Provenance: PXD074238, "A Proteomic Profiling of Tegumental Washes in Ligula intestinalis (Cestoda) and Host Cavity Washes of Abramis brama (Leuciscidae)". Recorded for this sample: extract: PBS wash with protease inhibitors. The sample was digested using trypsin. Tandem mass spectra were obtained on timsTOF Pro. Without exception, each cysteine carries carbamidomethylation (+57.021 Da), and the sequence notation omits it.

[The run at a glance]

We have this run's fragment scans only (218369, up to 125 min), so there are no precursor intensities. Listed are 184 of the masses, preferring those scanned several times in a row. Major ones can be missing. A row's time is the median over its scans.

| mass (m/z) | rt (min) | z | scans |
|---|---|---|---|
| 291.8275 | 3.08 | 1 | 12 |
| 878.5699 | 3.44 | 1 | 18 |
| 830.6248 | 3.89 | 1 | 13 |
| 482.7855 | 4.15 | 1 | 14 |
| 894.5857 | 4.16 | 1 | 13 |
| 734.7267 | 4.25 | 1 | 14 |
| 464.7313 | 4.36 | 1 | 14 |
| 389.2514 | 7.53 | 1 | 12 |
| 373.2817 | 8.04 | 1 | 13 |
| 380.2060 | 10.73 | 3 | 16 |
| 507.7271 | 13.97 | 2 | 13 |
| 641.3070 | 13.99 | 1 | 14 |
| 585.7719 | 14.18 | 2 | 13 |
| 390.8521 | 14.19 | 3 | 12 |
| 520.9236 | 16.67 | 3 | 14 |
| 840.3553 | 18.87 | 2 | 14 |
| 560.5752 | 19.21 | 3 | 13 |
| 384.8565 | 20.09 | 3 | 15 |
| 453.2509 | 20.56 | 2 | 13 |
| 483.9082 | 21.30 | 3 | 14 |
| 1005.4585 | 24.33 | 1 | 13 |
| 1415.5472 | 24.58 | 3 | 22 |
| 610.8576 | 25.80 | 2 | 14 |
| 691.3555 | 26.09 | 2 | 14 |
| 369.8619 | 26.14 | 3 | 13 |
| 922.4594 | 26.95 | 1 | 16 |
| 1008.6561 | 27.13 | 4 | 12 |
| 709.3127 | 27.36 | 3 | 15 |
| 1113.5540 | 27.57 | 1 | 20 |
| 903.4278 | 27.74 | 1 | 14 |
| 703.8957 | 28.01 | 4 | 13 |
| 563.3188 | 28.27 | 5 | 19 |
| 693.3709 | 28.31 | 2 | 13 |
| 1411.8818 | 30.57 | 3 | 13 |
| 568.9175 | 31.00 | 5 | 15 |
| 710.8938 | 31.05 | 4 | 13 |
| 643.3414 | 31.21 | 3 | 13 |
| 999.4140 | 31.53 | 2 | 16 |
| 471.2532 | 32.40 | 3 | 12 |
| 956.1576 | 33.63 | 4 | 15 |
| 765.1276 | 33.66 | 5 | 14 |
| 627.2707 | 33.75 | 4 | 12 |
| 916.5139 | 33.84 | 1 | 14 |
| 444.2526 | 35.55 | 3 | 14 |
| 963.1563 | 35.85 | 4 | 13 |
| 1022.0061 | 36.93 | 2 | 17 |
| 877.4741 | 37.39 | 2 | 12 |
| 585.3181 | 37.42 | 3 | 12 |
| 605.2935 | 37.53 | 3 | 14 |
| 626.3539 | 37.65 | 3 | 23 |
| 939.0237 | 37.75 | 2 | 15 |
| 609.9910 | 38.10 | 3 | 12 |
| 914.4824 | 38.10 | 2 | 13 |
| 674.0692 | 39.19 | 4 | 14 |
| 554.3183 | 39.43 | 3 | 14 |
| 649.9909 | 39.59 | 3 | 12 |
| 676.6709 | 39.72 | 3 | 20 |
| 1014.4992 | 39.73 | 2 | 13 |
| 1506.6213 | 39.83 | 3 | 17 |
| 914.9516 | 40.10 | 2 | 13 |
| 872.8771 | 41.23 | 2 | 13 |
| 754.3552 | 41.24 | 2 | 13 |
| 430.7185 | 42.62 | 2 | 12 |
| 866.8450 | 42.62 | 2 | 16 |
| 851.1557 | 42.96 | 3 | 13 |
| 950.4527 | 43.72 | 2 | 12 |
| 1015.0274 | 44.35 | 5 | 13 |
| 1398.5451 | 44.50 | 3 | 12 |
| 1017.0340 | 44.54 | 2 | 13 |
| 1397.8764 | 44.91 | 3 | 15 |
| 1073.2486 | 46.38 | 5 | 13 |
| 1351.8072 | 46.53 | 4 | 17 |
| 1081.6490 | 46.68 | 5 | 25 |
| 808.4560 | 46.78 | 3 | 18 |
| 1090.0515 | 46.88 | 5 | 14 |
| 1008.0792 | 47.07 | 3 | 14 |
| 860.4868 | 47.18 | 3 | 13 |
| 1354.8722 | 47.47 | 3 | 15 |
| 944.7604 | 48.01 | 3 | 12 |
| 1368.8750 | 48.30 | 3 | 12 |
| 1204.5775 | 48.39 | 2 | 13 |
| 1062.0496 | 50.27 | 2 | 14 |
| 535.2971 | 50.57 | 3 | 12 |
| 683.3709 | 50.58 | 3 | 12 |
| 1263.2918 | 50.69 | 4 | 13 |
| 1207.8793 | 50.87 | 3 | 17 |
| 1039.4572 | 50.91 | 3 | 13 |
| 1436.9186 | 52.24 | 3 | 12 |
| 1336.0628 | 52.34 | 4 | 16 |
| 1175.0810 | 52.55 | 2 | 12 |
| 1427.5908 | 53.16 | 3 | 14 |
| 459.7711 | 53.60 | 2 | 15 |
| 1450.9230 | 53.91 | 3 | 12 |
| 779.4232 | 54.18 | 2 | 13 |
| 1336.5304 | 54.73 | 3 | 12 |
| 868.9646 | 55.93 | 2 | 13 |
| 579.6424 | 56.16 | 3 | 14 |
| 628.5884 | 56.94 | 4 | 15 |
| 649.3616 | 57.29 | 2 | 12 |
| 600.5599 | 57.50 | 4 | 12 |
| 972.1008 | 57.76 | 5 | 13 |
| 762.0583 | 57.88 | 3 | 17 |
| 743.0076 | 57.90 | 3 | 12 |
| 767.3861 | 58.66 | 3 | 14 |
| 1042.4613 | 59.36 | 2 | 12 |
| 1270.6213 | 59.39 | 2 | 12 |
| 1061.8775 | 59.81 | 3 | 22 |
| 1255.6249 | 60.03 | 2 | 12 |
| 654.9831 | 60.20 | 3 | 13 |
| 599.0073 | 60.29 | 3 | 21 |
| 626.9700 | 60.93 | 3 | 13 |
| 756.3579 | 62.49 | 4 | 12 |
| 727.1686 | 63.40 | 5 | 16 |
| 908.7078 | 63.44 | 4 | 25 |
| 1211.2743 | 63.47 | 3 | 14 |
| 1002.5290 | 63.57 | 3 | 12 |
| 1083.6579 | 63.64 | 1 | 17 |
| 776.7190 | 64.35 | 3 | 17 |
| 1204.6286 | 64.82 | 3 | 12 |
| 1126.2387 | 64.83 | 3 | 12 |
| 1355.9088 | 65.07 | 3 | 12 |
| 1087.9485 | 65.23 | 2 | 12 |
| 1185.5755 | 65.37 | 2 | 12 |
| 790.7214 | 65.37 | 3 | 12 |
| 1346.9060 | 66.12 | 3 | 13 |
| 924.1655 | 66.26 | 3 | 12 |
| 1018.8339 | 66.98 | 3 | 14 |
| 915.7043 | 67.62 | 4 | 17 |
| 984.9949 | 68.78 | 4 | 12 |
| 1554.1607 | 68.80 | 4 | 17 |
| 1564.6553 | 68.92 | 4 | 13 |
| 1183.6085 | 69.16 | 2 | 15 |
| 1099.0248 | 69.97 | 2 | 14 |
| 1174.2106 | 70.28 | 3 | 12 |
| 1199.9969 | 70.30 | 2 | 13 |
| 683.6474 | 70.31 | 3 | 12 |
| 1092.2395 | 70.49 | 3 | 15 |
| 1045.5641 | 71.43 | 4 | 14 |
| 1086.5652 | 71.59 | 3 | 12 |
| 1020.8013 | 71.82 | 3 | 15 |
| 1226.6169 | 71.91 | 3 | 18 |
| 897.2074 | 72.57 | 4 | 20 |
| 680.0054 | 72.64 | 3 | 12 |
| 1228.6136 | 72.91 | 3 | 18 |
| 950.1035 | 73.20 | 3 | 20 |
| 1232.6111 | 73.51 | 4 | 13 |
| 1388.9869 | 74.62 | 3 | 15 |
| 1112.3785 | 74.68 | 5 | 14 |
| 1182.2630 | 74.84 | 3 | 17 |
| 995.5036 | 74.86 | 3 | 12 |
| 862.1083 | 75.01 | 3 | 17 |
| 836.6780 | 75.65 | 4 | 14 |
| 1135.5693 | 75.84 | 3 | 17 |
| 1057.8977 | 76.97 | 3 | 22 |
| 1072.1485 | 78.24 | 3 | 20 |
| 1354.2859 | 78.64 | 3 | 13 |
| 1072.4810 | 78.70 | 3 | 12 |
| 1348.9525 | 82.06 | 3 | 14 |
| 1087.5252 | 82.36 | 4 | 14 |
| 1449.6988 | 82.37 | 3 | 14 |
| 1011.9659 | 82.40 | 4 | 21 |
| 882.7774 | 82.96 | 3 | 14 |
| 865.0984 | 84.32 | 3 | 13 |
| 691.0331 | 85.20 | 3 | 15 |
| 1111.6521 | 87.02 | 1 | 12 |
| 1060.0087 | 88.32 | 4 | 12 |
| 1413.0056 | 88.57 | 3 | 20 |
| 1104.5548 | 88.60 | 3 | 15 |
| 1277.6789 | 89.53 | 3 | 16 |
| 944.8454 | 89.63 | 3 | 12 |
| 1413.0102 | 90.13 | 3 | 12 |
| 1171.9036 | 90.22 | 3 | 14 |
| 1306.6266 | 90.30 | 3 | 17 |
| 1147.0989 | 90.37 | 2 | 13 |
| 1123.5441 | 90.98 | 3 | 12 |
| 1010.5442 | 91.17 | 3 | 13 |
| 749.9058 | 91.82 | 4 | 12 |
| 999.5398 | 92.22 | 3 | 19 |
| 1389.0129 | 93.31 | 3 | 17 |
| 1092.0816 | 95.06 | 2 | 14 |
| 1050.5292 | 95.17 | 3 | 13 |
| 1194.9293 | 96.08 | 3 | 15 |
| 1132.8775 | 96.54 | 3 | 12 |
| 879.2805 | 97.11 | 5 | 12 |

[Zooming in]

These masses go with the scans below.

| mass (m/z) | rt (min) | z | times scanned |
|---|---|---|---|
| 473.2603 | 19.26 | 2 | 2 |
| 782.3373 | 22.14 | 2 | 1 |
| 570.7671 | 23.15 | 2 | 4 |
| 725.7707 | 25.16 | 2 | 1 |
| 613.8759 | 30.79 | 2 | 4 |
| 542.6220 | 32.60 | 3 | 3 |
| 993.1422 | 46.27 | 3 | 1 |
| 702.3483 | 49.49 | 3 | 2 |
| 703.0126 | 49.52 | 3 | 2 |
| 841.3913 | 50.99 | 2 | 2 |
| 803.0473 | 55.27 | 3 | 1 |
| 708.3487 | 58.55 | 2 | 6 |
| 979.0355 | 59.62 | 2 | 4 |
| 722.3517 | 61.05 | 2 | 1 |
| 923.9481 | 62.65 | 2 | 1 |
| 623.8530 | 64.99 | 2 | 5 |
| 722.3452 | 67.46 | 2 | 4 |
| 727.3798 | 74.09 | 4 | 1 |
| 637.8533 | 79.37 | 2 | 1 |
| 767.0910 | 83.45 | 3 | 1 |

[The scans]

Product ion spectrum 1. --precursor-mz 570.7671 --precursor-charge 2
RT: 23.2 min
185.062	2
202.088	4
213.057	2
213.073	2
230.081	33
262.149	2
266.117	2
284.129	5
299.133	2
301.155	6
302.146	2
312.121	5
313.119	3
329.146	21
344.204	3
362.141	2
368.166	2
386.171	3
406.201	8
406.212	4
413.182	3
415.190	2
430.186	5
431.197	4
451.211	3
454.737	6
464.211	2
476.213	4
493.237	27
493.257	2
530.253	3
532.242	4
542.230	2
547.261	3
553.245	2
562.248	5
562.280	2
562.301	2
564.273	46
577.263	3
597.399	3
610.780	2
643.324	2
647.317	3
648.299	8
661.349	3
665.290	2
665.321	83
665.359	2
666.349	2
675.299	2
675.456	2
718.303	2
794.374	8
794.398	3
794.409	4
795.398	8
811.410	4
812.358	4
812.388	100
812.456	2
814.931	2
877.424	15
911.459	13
Assignment: DNVFTASSGSR (high, 99%)
Explained peaks:
262.15,y2 +SR
406.20,y4 +SG
493.24,y5 +S
564.27,y6 +A
665.32,y7 +T
812.39,y8 +F
911.46,y9 +V
230.08,b2 +DN
329.15,b3 +V
476.21,b4 +F
577.26,b5 +T
648.30,b6 +A
302.15,y3-17
647.32,y7-18
794.37,y8-18
312.12,b3-17
718.30,b7-17
301.16,a3
562.25,p-17^2

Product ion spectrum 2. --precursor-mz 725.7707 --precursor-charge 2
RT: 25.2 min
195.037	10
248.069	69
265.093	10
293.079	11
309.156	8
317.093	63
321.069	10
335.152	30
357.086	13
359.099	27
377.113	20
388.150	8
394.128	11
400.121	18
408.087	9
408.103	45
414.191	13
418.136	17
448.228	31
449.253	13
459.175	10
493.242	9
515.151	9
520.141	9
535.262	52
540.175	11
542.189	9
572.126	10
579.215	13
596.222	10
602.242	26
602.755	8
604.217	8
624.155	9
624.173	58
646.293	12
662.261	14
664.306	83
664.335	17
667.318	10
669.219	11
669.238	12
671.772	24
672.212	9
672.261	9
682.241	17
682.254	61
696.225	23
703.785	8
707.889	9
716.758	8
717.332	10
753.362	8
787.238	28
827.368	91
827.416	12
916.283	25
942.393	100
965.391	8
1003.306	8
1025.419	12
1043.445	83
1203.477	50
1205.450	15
Assignment: SCCTDYESLCR (high, 99%)
Explained peaks:
335.15,y2 +CR
448.23,y3 +L
535.26,y4 +S
664.31,y5 +E
827.37,y6 +Y
414.19,y6^2
942.39,y7 +D
1043.45,y8 +T
1203.48,y9 +C
602.24,y9^2
682.25,y10^2 +C
248.07,b2 +SC
408.10,b3 +C
624.17,b5 +TD
787.24,b6 +Y
916.28,b7 +E
1003.31,b8 +S
646.29,y5-18
1025.42,y8-18
716.76,p-18^2
321.07,int. CC
359.10,int. CTD-18
377.11,int. CTD
540.18,int. CTDY

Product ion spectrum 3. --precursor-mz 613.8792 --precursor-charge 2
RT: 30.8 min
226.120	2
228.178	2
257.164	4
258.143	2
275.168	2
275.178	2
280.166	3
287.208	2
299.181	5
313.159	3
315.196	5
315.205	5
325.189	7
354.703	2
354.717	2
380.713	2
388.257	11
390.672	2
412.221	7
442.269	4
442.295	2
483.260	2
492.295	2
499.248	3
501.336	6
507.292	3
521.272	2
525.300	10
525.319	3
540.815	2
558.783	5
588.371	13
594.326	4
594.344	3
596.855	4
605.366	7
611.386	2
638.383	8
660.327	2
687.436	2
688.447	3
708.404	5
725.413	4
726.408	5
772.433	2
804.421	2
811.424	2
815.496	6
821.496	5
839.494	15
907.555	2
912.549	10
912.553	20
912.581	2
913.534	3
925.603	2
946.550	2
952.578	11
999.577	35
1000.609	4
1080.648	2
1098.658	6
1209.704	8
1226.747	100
Assignment: KVSPQVSLLQK (high, 99%)
Explained peaks:
275.17,y2 +QK
388.26,y3 +L
501.34,y4 +L
588.37,y5 +S
687.44,y6 +V
815.50,y7 +Q
912.55,y8 +P
999.58,y9 +S
1098.66,y10 +V
315.21,b3 +KVS
726.41,b7
839.49,b8 +L
952.58,b9 +L
1080.65,b10 +Q
540.82,b10^2
258.14,y2-17
708.40,b7-18
354.70,b7-18^2
821.50,b8-18
287.21,a3
605.37,p-17^2
1226.75,p
525.30,int. PQVSL
638.38,int. PQVSLL

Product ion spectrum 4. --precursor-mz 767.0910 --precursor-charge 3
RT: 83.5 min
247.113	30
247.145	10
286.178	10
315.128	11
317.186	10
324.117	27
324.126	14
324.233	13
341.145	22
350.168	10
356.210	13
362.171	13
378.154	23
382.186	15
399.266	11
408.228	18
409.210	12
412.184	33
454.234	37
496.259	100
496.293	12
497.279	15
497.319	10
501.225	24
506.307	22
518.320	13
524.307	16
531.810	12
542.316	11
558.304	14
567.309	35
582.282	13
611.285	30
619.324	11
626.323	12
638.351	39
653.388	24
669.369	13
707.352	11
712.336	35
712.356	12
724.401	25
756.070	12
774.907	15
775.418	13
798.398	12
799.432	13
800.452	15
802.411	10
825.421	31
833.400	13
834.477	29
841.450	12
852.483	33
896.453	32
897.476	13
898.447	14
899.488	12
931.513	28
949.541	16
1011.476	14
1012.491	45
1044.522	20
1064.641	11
Assignment: NPEILAITPILLDALTDPSHR (high, 98%)
Explained peaks:
496.26,y4
611.29,y5 +D
712.34,y6 +T
825.42,y7 +L
896.45,y8 +A
1011.48,y9 +D
619.32,y11^2 +LL
724.40,y13^2 +PI
774.91,y14^2 +T
341.15,b3 +NPE
454.23,b4 +I
567.31,b5 +L
638.35,b6 +A
852.48,b8 +IT
949.54,b9 +P
382.19,y3-17
324.12,b3-17
834.48,b8-18
931.51,b9-18
286.18,int. AIT
524.31,int. PEILA

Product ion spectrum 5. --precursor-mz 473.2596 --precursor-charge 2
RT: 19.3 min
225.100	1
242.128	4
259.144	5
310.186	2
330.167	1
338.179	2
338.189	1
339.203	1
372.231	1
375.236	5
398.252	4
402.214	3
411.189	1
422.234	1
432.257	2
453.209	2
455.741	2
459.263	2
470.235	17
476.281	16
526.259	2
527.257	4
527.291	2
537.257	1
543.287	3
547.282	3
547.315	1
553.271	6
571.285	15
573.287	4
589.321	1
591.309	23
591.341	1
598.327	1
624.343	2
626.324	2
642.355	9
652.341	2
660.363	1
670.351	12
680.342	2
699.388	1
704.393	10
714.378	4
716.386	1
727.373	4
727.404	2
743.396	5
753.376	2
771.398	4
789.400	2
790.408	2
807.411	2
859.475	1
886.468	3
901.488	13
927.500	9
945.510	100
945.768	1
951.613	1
Assignment: (fo)-GRIDTVTR (fairly high, 90%)
Explained peaks:
375.24,y3 +VTR
476.28,y4 +T
591.31,y5 +D
704.39,y6 +I
242.13,b2 +(fo)-GR
470.24,b4 +ID
571.29,b5 +T
670.35,b6 +V
771.40,b7 +T
422.23,y7-17^2
225.10,b2-17
338.18,b3-17
453.21,b4-17
553.27,b5-18
652.34,b6-18
543.29,a5
642.36,a6
945.51,p
330.17,int. IDT

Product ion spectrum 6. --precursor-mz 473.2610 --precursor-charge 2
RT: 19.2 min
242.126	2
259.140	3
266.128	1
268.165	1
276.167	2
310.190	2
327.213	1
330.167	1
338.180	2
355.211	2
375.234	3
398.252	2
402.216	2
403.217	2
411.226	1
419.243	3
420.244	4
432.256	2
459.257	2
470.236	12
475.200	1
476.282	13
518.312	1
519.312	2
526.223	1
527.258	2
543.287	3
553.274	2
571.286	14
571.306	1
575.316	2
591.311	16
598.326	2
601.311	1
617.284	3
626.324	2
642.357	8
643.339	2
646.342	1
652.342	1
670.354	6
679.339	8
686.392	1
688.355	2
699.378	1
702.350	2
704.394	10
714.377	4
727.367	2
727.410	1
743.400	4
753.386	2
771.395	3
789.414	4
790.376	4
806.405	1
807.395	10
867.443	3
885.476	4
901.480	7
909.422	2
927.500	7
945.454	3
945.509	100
The same precursor as scan 5 and at about the same time. Shared peaks include scan 5's b4, b5, b6, b7, y3, y4, y5 and y6.
Assignment: (fo)-GRIDTVTR (fairly high, 85%)
Explained peaks:
276.17,y2 +TR
375.23,y3 +V
476.28,y4 +T
591.31,y5 +D
704.39,y6 +I
242.13,b2 +(fo)-GR
355.21,b3 +I
470.24,b4 +D
571.29,b5 +T
670.35,b6 +V
771.40,b7 +T
259.14,y2-17
459.26,y4-17
686.39,y6-18
338.18,b3-17
553.27,b5-18
652.34,b6-18
753.39,b7-18
327.21,a3
543.29,a5
642.36,a6
743.40,a7
945.51,p
330.17,int. IDT

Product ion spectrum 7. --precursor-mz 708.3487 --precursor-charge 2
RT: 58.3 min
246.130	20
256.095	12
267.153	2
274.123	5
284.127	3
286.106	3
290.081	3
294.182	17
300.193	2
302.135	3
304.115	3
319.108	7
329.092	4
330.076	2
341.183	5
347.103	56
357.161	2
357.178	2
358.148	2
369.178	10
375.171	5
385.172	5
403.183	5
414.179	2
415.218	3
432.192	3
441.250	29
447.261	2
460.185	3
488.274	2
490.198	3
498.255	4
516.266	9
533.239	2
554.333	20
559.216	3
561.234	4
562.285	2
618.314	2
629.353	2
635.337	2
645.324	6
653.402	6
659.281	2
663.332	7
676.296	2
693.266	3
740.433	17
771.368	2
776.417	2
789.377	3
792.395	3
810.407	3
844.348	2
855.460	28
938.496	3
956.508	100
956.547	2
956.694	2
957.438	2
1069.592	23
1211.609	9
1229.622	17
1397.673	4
Assignment: GECITDSVLFFK (high, 99%)
Explained peaks:
294.18,y2 +FK
441.25,y3 +F
554.33,y4 +L
653.40,y5 +V
740.43,y6 +S
855.46,y7 +D
956.51,y8 +T
1069.59,y9 +I
1229.62,y10 +C
347.10,b3 +GEC
460.19,b4 +I
561.23,b5 +T
938.50,y8-18
1211.61,y10-18
329.09,b3-18
844.35,b8-18
957.44,b9-18
319.11,a3
432.19,a4
533.24,a5
274.12,int. CI
286.11,int. TDS-18
290.08,int. EC
300.19,int. SVL
302.14,int. DSV
304.12,int. TDS
357.16,int. CIT-18
375.17,int. CIT
403.18,int. TDSV
415.22,int. DSVL
447.26,int. SVLF
490.20,int. CITD

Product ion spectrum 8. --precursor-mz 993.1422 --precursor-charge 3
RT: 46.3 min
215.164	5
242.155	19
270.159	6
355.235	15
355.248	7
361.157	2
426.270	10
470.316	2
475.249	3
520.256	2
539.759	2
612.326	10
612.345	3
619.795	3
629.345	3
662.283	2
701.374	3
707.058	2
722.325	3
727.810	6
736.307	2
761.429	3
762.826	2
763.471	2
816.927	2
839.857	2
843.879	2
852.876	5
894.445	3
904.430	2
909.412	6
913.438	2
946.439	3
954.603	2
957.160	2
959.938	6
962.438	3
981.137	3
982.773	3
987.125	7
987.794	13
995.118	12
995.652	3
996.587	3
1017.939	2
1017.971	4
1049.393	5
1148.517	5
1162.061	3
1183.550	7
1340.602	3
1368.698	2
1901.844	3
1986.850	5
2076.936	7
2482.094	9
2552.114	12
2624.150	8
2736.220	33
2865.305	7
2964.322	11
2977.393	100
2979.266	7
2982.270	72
Assignment: IQIAADSGGMMDRPCTLTGTPESIEQAK (fairly high, 90%)
Explained peaks:
475.25,y4
894.45,y16^2
1183.55,y22^2
2552.11,y24 +AD
2736.22,y26 +IA
242.16,b2 +IQ
355.24,b3 +I
426.27,b4 +A
612.33,b6 +AD
722.33,b14^2
852.88,b16^2 +CT
909.41,b17^2 +L
959.94,b18^2 +T
2076.94,b20 +GT
843.88,b16-18^2
1901.84,b18-17
987.13,p-18^3
2977.39,p

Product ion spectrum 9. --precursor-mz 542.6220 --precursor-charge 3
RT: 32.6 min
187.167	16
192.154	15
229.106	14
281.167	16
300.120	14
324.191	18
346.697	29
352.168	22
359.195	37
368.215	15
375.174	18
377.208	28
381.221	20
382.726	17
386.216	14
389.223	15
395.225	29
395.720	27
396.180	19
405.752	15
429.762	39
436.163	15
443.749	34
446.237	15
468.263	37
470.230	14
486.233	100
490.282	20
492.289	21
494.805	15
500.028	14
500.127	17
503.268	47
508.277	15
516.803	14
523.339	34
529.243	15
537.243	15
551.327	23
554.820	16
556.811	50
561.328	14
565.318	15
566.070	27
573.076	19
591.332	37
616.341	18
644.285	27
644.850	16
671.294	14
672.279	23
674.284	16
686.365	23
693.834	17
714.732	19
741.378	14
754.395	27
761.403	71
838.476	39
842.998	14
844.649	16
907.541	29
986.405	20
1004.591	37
Assignment: KPYNLQQYTLETK (medium, 70%) / KP(ox)FNLQQYTIETK (very low, 10%)
More than one peptide fits the precursor and some of the fragments.
Explained peaks under the best match:
377.21,y3 +ETK
490.28,y4 +L
591.33,y5 +T
754.40,y6 +Y
389.22,b3 +KPY
503.27,b4 +N
616.34,b5 +L
359.20,y3-18
486.23,b4-17

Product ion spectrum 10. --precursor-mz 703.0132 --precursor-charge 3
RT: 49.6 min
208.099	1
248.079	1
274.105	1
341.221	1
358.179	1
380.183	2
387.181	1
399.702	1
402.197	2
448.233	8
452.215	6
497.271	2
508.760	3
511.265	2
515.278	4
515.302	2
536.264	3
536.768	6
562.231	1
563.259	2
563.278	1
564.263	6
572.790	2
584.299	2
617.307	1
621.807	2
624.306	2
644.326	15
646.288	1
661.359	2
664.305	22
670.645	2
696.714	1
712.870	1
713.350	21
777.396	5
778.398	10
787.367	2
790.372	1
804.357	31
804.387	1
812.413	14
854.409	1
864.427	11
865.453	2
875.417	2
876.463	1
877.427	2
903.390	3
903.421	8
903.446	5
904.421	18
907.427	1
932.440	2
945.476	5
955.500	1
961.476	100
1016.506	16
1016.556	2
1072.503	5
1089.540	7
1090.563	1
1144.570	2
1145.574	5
Assignment: unidentified

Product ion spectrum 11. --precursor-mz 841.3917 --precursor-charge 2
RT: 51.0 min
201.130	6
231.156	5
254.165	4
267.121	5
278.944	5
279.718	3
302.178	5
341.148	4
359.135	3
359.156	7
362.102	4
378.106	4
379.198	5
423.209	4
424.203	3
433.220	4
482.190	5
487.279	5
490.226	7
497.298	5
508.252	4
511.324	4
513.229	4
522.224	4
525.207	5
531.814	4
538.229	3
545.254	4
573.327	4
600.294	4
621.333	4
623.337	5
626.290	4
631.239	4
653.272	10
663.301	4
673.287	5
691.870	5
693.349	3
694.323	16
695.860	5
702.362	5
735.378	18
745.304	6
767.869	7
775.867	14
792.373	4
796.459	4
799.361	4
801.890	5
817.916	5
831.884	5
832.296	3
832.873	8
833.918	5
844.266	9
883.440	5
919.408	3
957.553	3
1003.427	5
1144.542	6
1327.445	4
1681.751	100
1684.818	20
Assignment: MYKDDFFNLETMK (high, 99%)
Explained peaks:
379.20,y3 +TMK
508.25,y4 +E
621.33,y5 +L
735.38,y6 +N
1144.54,y9 +DFF
694.32,y11^2 +KD
775.87,y12^2 +Y
423.21,b3 +MYK
538.23,b4 +D
653.27,b5 +D
490.23,y4-18
433.22,y7-17^2
522.22,b8-18^2
267.12,a2
832.87,p-17^2
359.16,int. KDD

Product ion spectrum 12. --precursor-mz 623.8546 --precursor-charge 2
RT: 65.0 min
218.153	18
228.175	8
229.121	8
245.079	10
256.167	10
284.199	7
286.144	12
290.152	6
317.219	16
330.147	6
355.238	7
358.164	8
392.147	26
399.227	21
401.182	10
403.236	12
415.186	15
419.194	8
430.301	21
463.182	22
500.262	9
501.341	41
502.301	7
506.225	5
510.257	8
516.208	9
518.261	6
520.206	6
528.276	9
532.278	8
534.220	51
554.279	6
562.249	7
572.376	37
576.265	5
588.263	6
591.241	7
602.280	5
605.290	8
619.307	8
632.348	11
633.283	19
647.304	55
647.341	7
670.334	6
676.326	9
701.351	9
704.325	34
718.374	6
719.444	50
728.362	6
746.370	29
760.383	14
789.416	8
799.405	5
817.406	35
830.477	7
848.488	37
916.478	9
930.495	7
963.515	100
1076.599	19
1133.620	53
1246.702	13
Assignment: IGIDEFAALVKA (high, 99%)
Explained peaks:
218.15,y2 +KA
317.22,y3 +V
430.30,y4 +L
501.34,y5 +A
572.38,y6 +A
719.44,y7 +F
848.49,y8 +E
963.52,y9 +D
1076.60,y10 +I
1133.62,y11 +G
284.20,b3 +IGI
399.23,b4 +D
746.37,b7 +EFA
817.41,b8 +A
930.50,b9 +L
830.48,y8-18
510.26,b5-18
728.36,b7-18
799.41,b8-18
718.37,a7
789.42,a8
1246.70,p
256.17,int. AAL
290.15,int. FAA
358.16,int. IDE
392.15,int. DEF
403.24,int. FAAL
419.19,int. EFAA
463.18,int. DEFA

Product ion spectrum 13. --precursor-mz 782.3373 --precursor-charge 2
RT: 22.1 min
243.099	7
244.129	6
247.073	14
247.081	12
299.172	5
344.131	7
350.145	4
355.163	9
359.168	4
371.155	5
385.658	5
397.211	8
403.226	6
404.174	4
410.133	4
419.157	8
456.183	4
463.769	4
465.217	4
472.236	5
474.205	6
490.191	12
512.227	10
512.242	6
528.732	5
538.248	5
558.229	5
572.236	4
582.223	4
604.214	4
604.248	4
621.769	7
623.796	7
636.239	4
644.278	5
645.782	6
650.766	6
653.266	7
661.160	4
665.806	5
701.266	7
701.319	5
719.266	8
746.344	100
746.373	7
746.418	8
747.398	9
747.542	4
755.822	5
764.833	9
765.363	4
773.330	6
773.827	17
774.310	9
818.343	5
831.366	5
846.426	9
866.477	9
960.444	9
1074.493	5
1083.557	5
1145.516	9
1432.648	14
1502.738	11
Assignment: MDATANDVPHDSYK (high, 99%)
Explained peaks:
397.21,y3 +SYK
512.24,y4 +D
746.34,y6 +PH
960.44,y8 +DV
1074.49,y9 +N
1145.52,y10 +A
623.80,y11^2 +T
1432.65,y13 +DA
247.07,b2 +MD
419.16,b4 +AT
490.19,b5 +A
604.25,b6 +N
719.27,b7 +D
818.34,b8 +V
528.73,y9-18^2
701.27,b7-18
773.33,p-18^2
773.83,p-17^2
244.13,int. ATA
350.15,int. PHD

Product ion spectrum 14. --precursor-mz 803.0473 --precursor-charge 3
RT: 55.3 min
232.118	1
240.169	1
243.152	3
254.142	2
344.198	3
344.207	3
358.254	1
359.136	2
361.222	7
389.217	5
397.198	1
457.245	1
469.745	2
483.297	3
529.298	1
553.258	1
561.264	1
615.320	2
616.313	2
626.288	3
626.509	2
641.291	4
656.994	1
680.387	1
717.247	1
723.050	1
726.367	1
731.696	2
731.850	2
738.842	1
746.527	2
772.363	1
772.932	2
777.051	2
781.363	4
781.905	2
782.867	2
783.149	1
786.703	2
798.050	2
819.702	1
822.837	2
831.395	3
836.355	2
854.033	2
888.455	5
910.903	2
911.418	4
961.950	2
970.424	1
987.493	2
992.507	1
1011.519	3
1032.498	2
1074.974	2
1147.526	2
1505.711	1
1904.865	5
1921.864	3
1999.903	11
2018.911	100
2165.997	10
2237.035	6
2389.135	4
Assignment: GIAFPTCVSVNNCVCHFSPIK (low, 50%) / GIAFPTCVSVNNCVCHFSPLK (low, 50%)
The I/L forms fit the peaks equally well.
Explained peaks under the best match:
888.46,y7
987.49,y8 +V
1147.53,y9 +C
781.36,y13^2
910.90,y15^2 +CV
1921.86,y16 +T
2018.91,y17 +P
2166.00,y18 +F
2237.04,y19 +A
389.22,b4
1032.50,b10
772.36,y13-18^2
1904.87,y16-17
1074.97,y18-17^2
361.22,a4
359.14,int. PTC

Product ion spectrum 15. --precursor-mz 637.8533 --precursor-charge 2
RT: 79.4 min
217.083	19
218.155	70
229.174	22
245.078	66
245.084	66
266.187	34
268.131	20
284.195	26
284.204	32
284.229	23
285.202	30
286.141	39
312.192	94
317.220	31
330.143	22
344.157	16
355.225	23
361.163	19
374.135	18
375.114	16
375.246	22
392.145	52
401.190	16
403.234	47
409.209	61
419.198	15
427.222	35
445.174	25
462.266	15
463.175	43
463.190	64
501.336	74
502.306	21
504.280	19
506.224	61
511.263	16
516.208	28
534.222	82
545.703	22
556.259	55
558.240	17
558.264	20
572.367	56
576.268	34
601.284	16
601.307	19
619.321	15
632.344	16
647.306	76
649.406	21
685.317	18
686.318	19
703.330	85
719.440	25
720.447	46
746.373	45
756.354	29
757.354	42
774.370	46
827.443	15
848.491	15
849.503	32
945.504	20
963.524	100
Relative to scan 12, the neutral mass is about 28.00 Da heavier. Recurring here: scan 12's y3, y5, y6, y7, y8 and y9. Moved by the same mass: scan 12's b3 to 312.19, b4 to 427.22, b7 to 774.37.
Assignment: (fo)-IGIDEFAALVKA (fairly high, 90%)
Explained peaks:
317.22,y3 +VKA
501.34,y5 +AL
572.37,y6 +A
719.44,y7 +F
848.49,y8 +E
963.52,y9 +D
312.19,b3 +(fo)-IGI
427.22,b4 +D
556.26,b5 +E
703.33,b6 +F
774.37,b7 +A
945.50,y9-18
409.21,b4-18
685.32,b6-18
756.35,b7-18
284.20,a3
746.37,a7
286.14,int. GID
374.14,int. DEF-18
392.15,int. DEF
403.23,int. FAAL

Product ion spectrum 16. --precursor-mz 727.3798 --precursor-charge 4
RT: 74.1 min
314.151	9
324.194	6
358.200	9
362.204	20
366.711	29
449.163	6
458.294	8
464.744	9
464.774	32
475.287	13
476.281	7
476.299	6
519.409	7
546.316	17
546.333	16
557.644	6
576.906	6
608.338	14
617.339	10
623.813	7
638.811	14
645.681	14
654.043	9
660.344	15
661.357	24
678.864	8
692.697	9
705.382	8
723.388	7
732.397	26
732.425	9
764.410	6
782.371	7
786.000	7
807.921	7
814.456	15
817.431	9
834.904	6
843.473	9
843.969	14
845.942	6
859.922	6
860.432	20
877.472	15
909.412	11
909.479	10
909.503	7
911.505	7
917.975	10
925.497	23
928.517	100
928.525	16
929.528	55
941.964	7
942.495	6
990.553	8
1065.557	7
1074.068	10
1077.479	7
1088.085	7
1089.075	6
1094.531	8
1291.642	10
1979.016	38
Assignment: FIADNVKDWSKVVLAYEPVWAIGTGK (fairly high, 90%)
Explained peaks:
362.20,y4
475.29,y5 +I
546.33,y6 +A
732.40,y7 +W
366.71,y7^2
928.53,y9 +PV
464.77,y9^2
1291.64,y12 +AYE
909.50,y17^2
660.34,b6
843.97,b15^2
925.50,b16^2 +Y
617.34,b16^3
1979.02,b17 +E
692.70,b18^3 +P
1088.09,b19^2 +V
814.46,y8-17
911.51,y9-17

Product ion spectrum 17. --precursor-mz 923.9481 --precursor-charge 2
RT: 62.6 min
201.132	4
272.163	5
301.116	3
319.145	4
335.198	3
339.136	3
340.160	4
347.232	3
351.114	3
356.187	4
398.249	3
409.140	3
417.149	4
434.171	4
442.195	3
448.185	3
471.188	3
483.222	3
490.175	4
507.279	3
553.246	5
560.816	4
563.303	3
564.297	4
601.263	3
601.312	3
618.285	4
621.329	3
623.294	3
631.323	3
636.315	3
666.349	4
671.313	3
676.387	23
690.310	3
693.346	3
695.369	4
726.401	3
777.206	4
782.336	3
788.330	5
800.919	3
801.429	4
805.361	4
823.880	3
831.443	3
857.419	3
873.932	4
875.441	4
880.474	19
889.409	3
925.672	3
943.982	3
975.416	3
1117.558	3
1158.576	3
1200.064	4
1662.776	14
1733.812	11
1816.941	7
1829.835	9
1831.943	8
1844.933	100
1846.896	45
Assignment: LAFGNDADYGFLDTLSK (high, 99%)
Explained peaks:
347.23,y3 +LSK
563.30,y5 +DT
676.39,y6 +L
880.47,y8 +GF
1158.58,y10 +DY
1662.78,y15
1733.81,y16 +A
618.29,b6
601.26,b6-17
671.31,b7-18
1846.90,p
301.12,int. NDA
434.17,int. FGND

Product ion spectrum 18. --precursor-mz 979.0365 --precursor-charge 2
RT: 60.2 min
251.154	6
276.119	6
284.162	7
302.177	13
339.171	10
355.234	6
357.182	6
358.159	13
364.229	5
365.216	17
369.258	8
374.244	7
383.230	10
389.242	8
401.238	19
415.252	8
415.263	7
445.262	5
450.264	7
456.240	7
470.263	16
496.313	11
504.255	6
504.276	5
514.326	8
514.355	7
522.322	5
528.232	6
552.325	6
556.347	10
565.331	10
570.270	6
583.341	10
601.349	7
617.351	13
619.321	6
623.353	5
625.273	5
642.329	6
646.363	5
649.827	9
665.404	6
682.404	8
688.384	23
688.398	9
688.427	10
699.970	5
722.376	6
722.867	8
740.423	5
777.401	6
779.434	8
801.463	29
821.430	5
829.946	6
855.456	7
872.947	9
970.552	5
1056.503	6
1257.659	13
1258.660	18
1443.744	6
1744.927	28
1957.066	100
Assignment: VISTLSVGFDHLAIDEIK (high, 99%)
Explained peaks:
389.24,y3 +EIK
504.28,y4 +D
617.35,y5 +I
688.38,y6 +A
801.46,y7 +L
1257.66,y11
1443.74,y13 +SV
722.38,y13^2
1744.93,y16 +STL
872.95,y16^2
401.24,b4
514.33,b5 +L
601.35,b6 +S
383.23,b4-18
496.31,b5-18
583.34,b6-18
682.40,b7-18
1957.07,p
358.16,int. IDE
415.25,int. ISTL
1258.66,y11 13C

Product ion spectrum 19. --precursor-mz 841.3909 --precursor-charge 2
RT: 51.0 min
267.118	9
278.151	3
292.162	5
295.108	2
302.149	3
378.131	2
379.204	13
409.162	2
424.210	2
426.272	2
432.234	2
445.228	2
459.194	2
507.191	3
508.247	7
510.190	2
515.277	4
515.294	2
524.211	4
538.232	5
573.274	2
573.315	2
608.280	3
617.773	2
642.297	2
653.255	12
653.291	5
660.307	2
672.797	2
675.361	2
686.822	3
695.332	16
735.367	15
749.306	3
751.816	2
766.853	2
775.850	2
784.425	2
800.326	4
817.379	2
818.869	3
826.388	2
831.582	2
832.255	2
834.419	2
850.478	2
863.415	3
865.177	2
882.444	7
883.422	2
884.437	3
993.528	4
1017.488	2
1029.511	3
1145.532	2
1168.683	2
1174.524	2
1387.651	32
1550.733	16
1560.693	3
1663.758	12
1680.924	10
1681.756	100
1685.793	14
The same precursor as scan 11 and at about the same time. Recurring here: scan 11's b4, y3, y4, y6 and y12^2.
Assignment: MYKDDFFNLETMK (high, 99%)
Explained peaks:
278.15,y2 +MK
379.20,y3 +T
508.25,y4 +E
735.37,y6 +NL
882.44,y7 +F
1029.51,y8 +F
1387.65,y11 +KDD
1550.73,y12 +Y
775.85,y12^2
295.11,b2 +MY
538.23,b4 +KD
653.26,b5 +D
800.33,b6 +F
1174.52,b9 +FNL
766.85,y12-18^2
267.12,a2
1681.76,p
378.13,int. DDF
524.21,int. DFFN

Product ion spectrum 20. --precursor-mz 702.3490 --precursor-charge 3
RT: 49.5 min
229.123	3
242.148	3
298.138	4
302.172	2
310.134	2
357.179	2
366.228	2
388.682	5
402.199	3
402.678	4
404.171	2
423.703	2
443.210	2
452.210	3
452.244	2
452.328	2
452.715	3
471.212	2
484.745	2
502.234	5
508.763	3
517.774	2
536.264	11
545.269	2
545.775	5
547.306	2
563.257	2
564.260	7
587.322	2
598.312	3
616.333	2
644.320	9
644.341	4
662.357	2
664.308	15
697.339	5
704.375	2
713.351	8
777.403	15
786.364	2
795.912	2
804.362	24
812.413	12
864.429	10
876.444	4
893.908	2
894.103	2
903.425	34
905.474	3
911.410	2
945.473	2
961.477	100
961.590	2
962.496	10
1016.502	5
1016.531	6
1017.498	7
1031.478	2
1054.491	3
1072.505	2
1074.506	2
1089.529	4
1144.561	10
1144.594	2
Assignment: LEGM(ox)LAQSVAQQYHMAGVR (low, 50%)
Explained peaks:
961.48,y8
1089.53,y9 +Q
545.27,y9^2
903.43,y16^2
945.47,b9
1016.50,b10 +A
1144.56,b11 +Q
1072.51,y9-17

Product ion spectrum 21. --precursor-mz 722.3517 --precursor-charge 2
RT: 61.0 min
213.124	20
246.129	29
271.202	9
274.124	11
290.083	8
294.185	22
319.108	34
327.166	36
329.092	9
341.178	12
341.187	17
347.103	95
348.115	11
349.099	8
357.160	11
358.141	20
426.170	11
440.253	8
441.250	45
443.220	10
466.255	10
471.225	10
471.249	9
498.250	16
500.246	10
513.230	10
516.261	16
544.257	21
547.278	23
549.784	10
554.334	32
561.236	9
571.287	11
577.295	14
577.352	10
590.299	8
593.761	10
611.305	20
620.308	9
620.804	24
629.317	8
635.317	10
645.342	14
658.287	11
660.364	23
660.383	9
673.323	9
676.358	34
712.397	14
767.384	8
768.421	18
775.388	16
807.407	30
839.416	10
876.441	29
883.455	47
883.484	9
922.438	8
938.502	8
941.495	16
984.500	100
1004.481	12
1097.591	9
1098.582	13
Relative to scan 7, the neutral mass is about 28.01 Da heavier. Recurring here: scan 7's b3, b5, y2, y3 and y4. Moved by the same mass: that scan's y7 to 883.46, y8 to 984.50, y9 to 1097.59.
Assignment: GECITDS(fo)VLFFK (fairly high, 90%)
Explained peaks:
294.19,y2 +FK
441.25,y3 +F
554.33,y4 +L
768.42,y6 +S(fo)V
883.46,y7 +D
984.50,y8 +T
1097.59,y9 +I
629.32,y10^2 +C
347.10,b3 +GEC
561.24,b5 +IT
620.31,y10-18^2
620.80,y10-17^2
329.09,b3-18
319.11,a3

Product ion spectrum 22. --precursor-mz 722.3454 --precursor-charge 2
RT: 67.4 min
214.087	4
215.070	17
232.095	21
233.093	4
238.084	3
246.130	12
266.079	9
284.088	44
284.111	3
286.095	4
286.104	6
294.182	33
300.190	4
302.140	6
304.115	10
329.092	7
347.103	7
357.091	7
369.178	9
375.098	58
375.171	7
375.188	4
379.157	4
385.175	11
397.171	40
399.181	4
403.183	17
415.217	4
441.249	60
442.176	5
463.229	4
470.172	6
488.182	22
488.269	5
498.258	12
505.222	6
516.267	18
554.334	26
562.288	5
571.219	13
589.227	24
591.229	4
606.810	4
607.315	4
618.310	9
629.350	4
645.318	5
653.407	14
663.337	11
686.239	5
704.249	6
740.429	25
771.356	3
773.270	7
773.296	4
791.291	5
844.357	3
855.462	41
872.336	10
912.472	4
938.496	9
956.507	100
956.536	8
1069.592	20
Same precursor as scan 21, but 6 min later. A modification may sit on another residue here, which would move the fragments between the two sites. Recurring here: scan 21's y2, y3 and y4.
Assignment: (fo)-GECITDSVLFFK (fairly high, 85%)
Explained peaks:
294.18,y2 +FK
441.25,y3 +F
554.33,y4 +L
653.41,y5 +V
740.43,y6 +S
855.46,y7 +D
956.51,y8 +T
1069.59,y9 +I
215.07,b2 +(fo)-GE
375.10,b3 +C
488.18,b4 +I
589.23,b5 +T
704.25,b6 +D
791.29,b7 +S
938.50,y8-18
606.81,y10-17^2
357.09,b3-18
470.17,b4-18
571.22,b5-18
686.24,b6-18
773.27,b7-18
872.34,b8-18
347.10,a3
286.10,int. TDS-18
300.19,int. SVL
304.12,int. TDS
375.17,int. CIT
403.18,int. TDSV
415.22,int. DSVL
607.32,y10-17^2 13C

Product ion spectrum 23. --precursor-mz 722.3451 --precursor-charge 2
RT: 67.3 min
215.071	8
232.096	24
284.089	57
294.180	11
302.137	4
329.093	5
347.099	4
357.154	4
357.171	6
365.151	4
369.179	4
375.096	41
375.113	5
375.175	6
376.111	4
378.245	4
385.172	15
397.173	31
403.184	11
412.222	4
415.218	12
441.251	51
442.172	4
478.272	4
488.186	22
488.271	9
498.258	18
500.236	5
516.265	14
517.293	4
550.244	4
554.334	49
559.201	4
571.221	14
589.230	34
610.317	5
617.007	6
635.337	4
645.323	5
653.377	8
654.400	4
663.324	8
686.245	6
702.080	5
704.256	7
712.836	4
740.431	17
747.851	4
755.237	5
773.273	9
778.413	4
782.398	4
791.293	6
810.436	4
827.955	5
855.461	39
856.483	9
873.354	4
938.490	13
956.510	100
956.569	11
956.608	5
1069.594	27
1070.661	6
Same precursor as scan 22 and at about the same time. Recurring here: that scan's b7, y2, y3, y4, y6, y7, y8 and y9.
Assignment: (fo)-GECITDSVLFFK (fairly high, 90%)
Explained peaks:
294.18,y2 +FK
441.25,y3 +F
554.33,y4 +L
740.43,y6 +SV
855.46,y7 +D
956.51,y8 +T
1069.59,y9 +I
375.10,b3 +(fo)-GEC
488.19,b4 +I
589.23,b5 +T
704.26,b6 +D
791.29,b7 +S
938.49,y8-18
571.22,b5-18
686.25,b6-18
773.27,b7-18
347.10,a3
302.14,int. DSV
403.18,int. TDSV
415.22,int. DSVL

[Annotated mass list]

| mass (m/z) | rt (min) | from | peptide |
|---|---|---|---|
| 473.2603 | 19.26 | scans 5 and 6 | (fo)-GRIDTVTR |
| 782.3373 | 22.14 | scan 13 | MDATANDVPHDSYK |
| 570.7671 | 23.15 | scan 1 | DNVFTASSGSR |
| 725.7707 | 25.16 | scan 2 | SCCTDYESLCR |
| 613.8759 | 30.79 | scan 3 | KVSPQVSLLQK |
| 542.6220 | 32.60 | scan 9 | KPYNLQQYTLETK (uncertain) |
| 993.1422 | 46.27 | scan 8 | IQIAADSGGMMDRPCTLTGTPESIEQAK |
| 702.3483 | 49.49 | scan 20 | LEGM(ox)LAQSVAQQYHMAGVR (only a guess) |
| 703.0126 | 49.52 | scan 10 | no label |
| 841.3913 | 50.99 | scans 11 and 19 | MYKDDFFNLETMK |
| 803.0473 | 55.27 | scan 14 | GIAFPTCVSVNNCVCHFSPIK (I or L uncertain) |
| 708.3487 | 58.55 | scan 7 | GECITDSVLFFK |
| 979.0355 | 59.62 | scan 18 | VISTLSVGFDHLAIDEIK |
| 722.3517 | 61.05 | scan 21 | GECITDS(fo)VLFFK |
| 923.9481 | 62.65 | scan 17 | LAFGNDADYGFLDTLSK |
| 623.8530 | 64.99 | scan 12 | IGIDEFAALVKA |
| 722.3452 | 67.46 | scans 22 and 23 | (fo)-GECITDSVLFFK |
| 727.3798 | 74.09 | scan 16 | FIADNVKDWSKVVLAYEPVWAIGTGK |
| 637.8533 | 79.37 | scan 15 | (fo)-IGIDEFAALVKA |
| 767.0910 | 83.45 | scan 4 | NPEILAITPILLDALTDPSHR |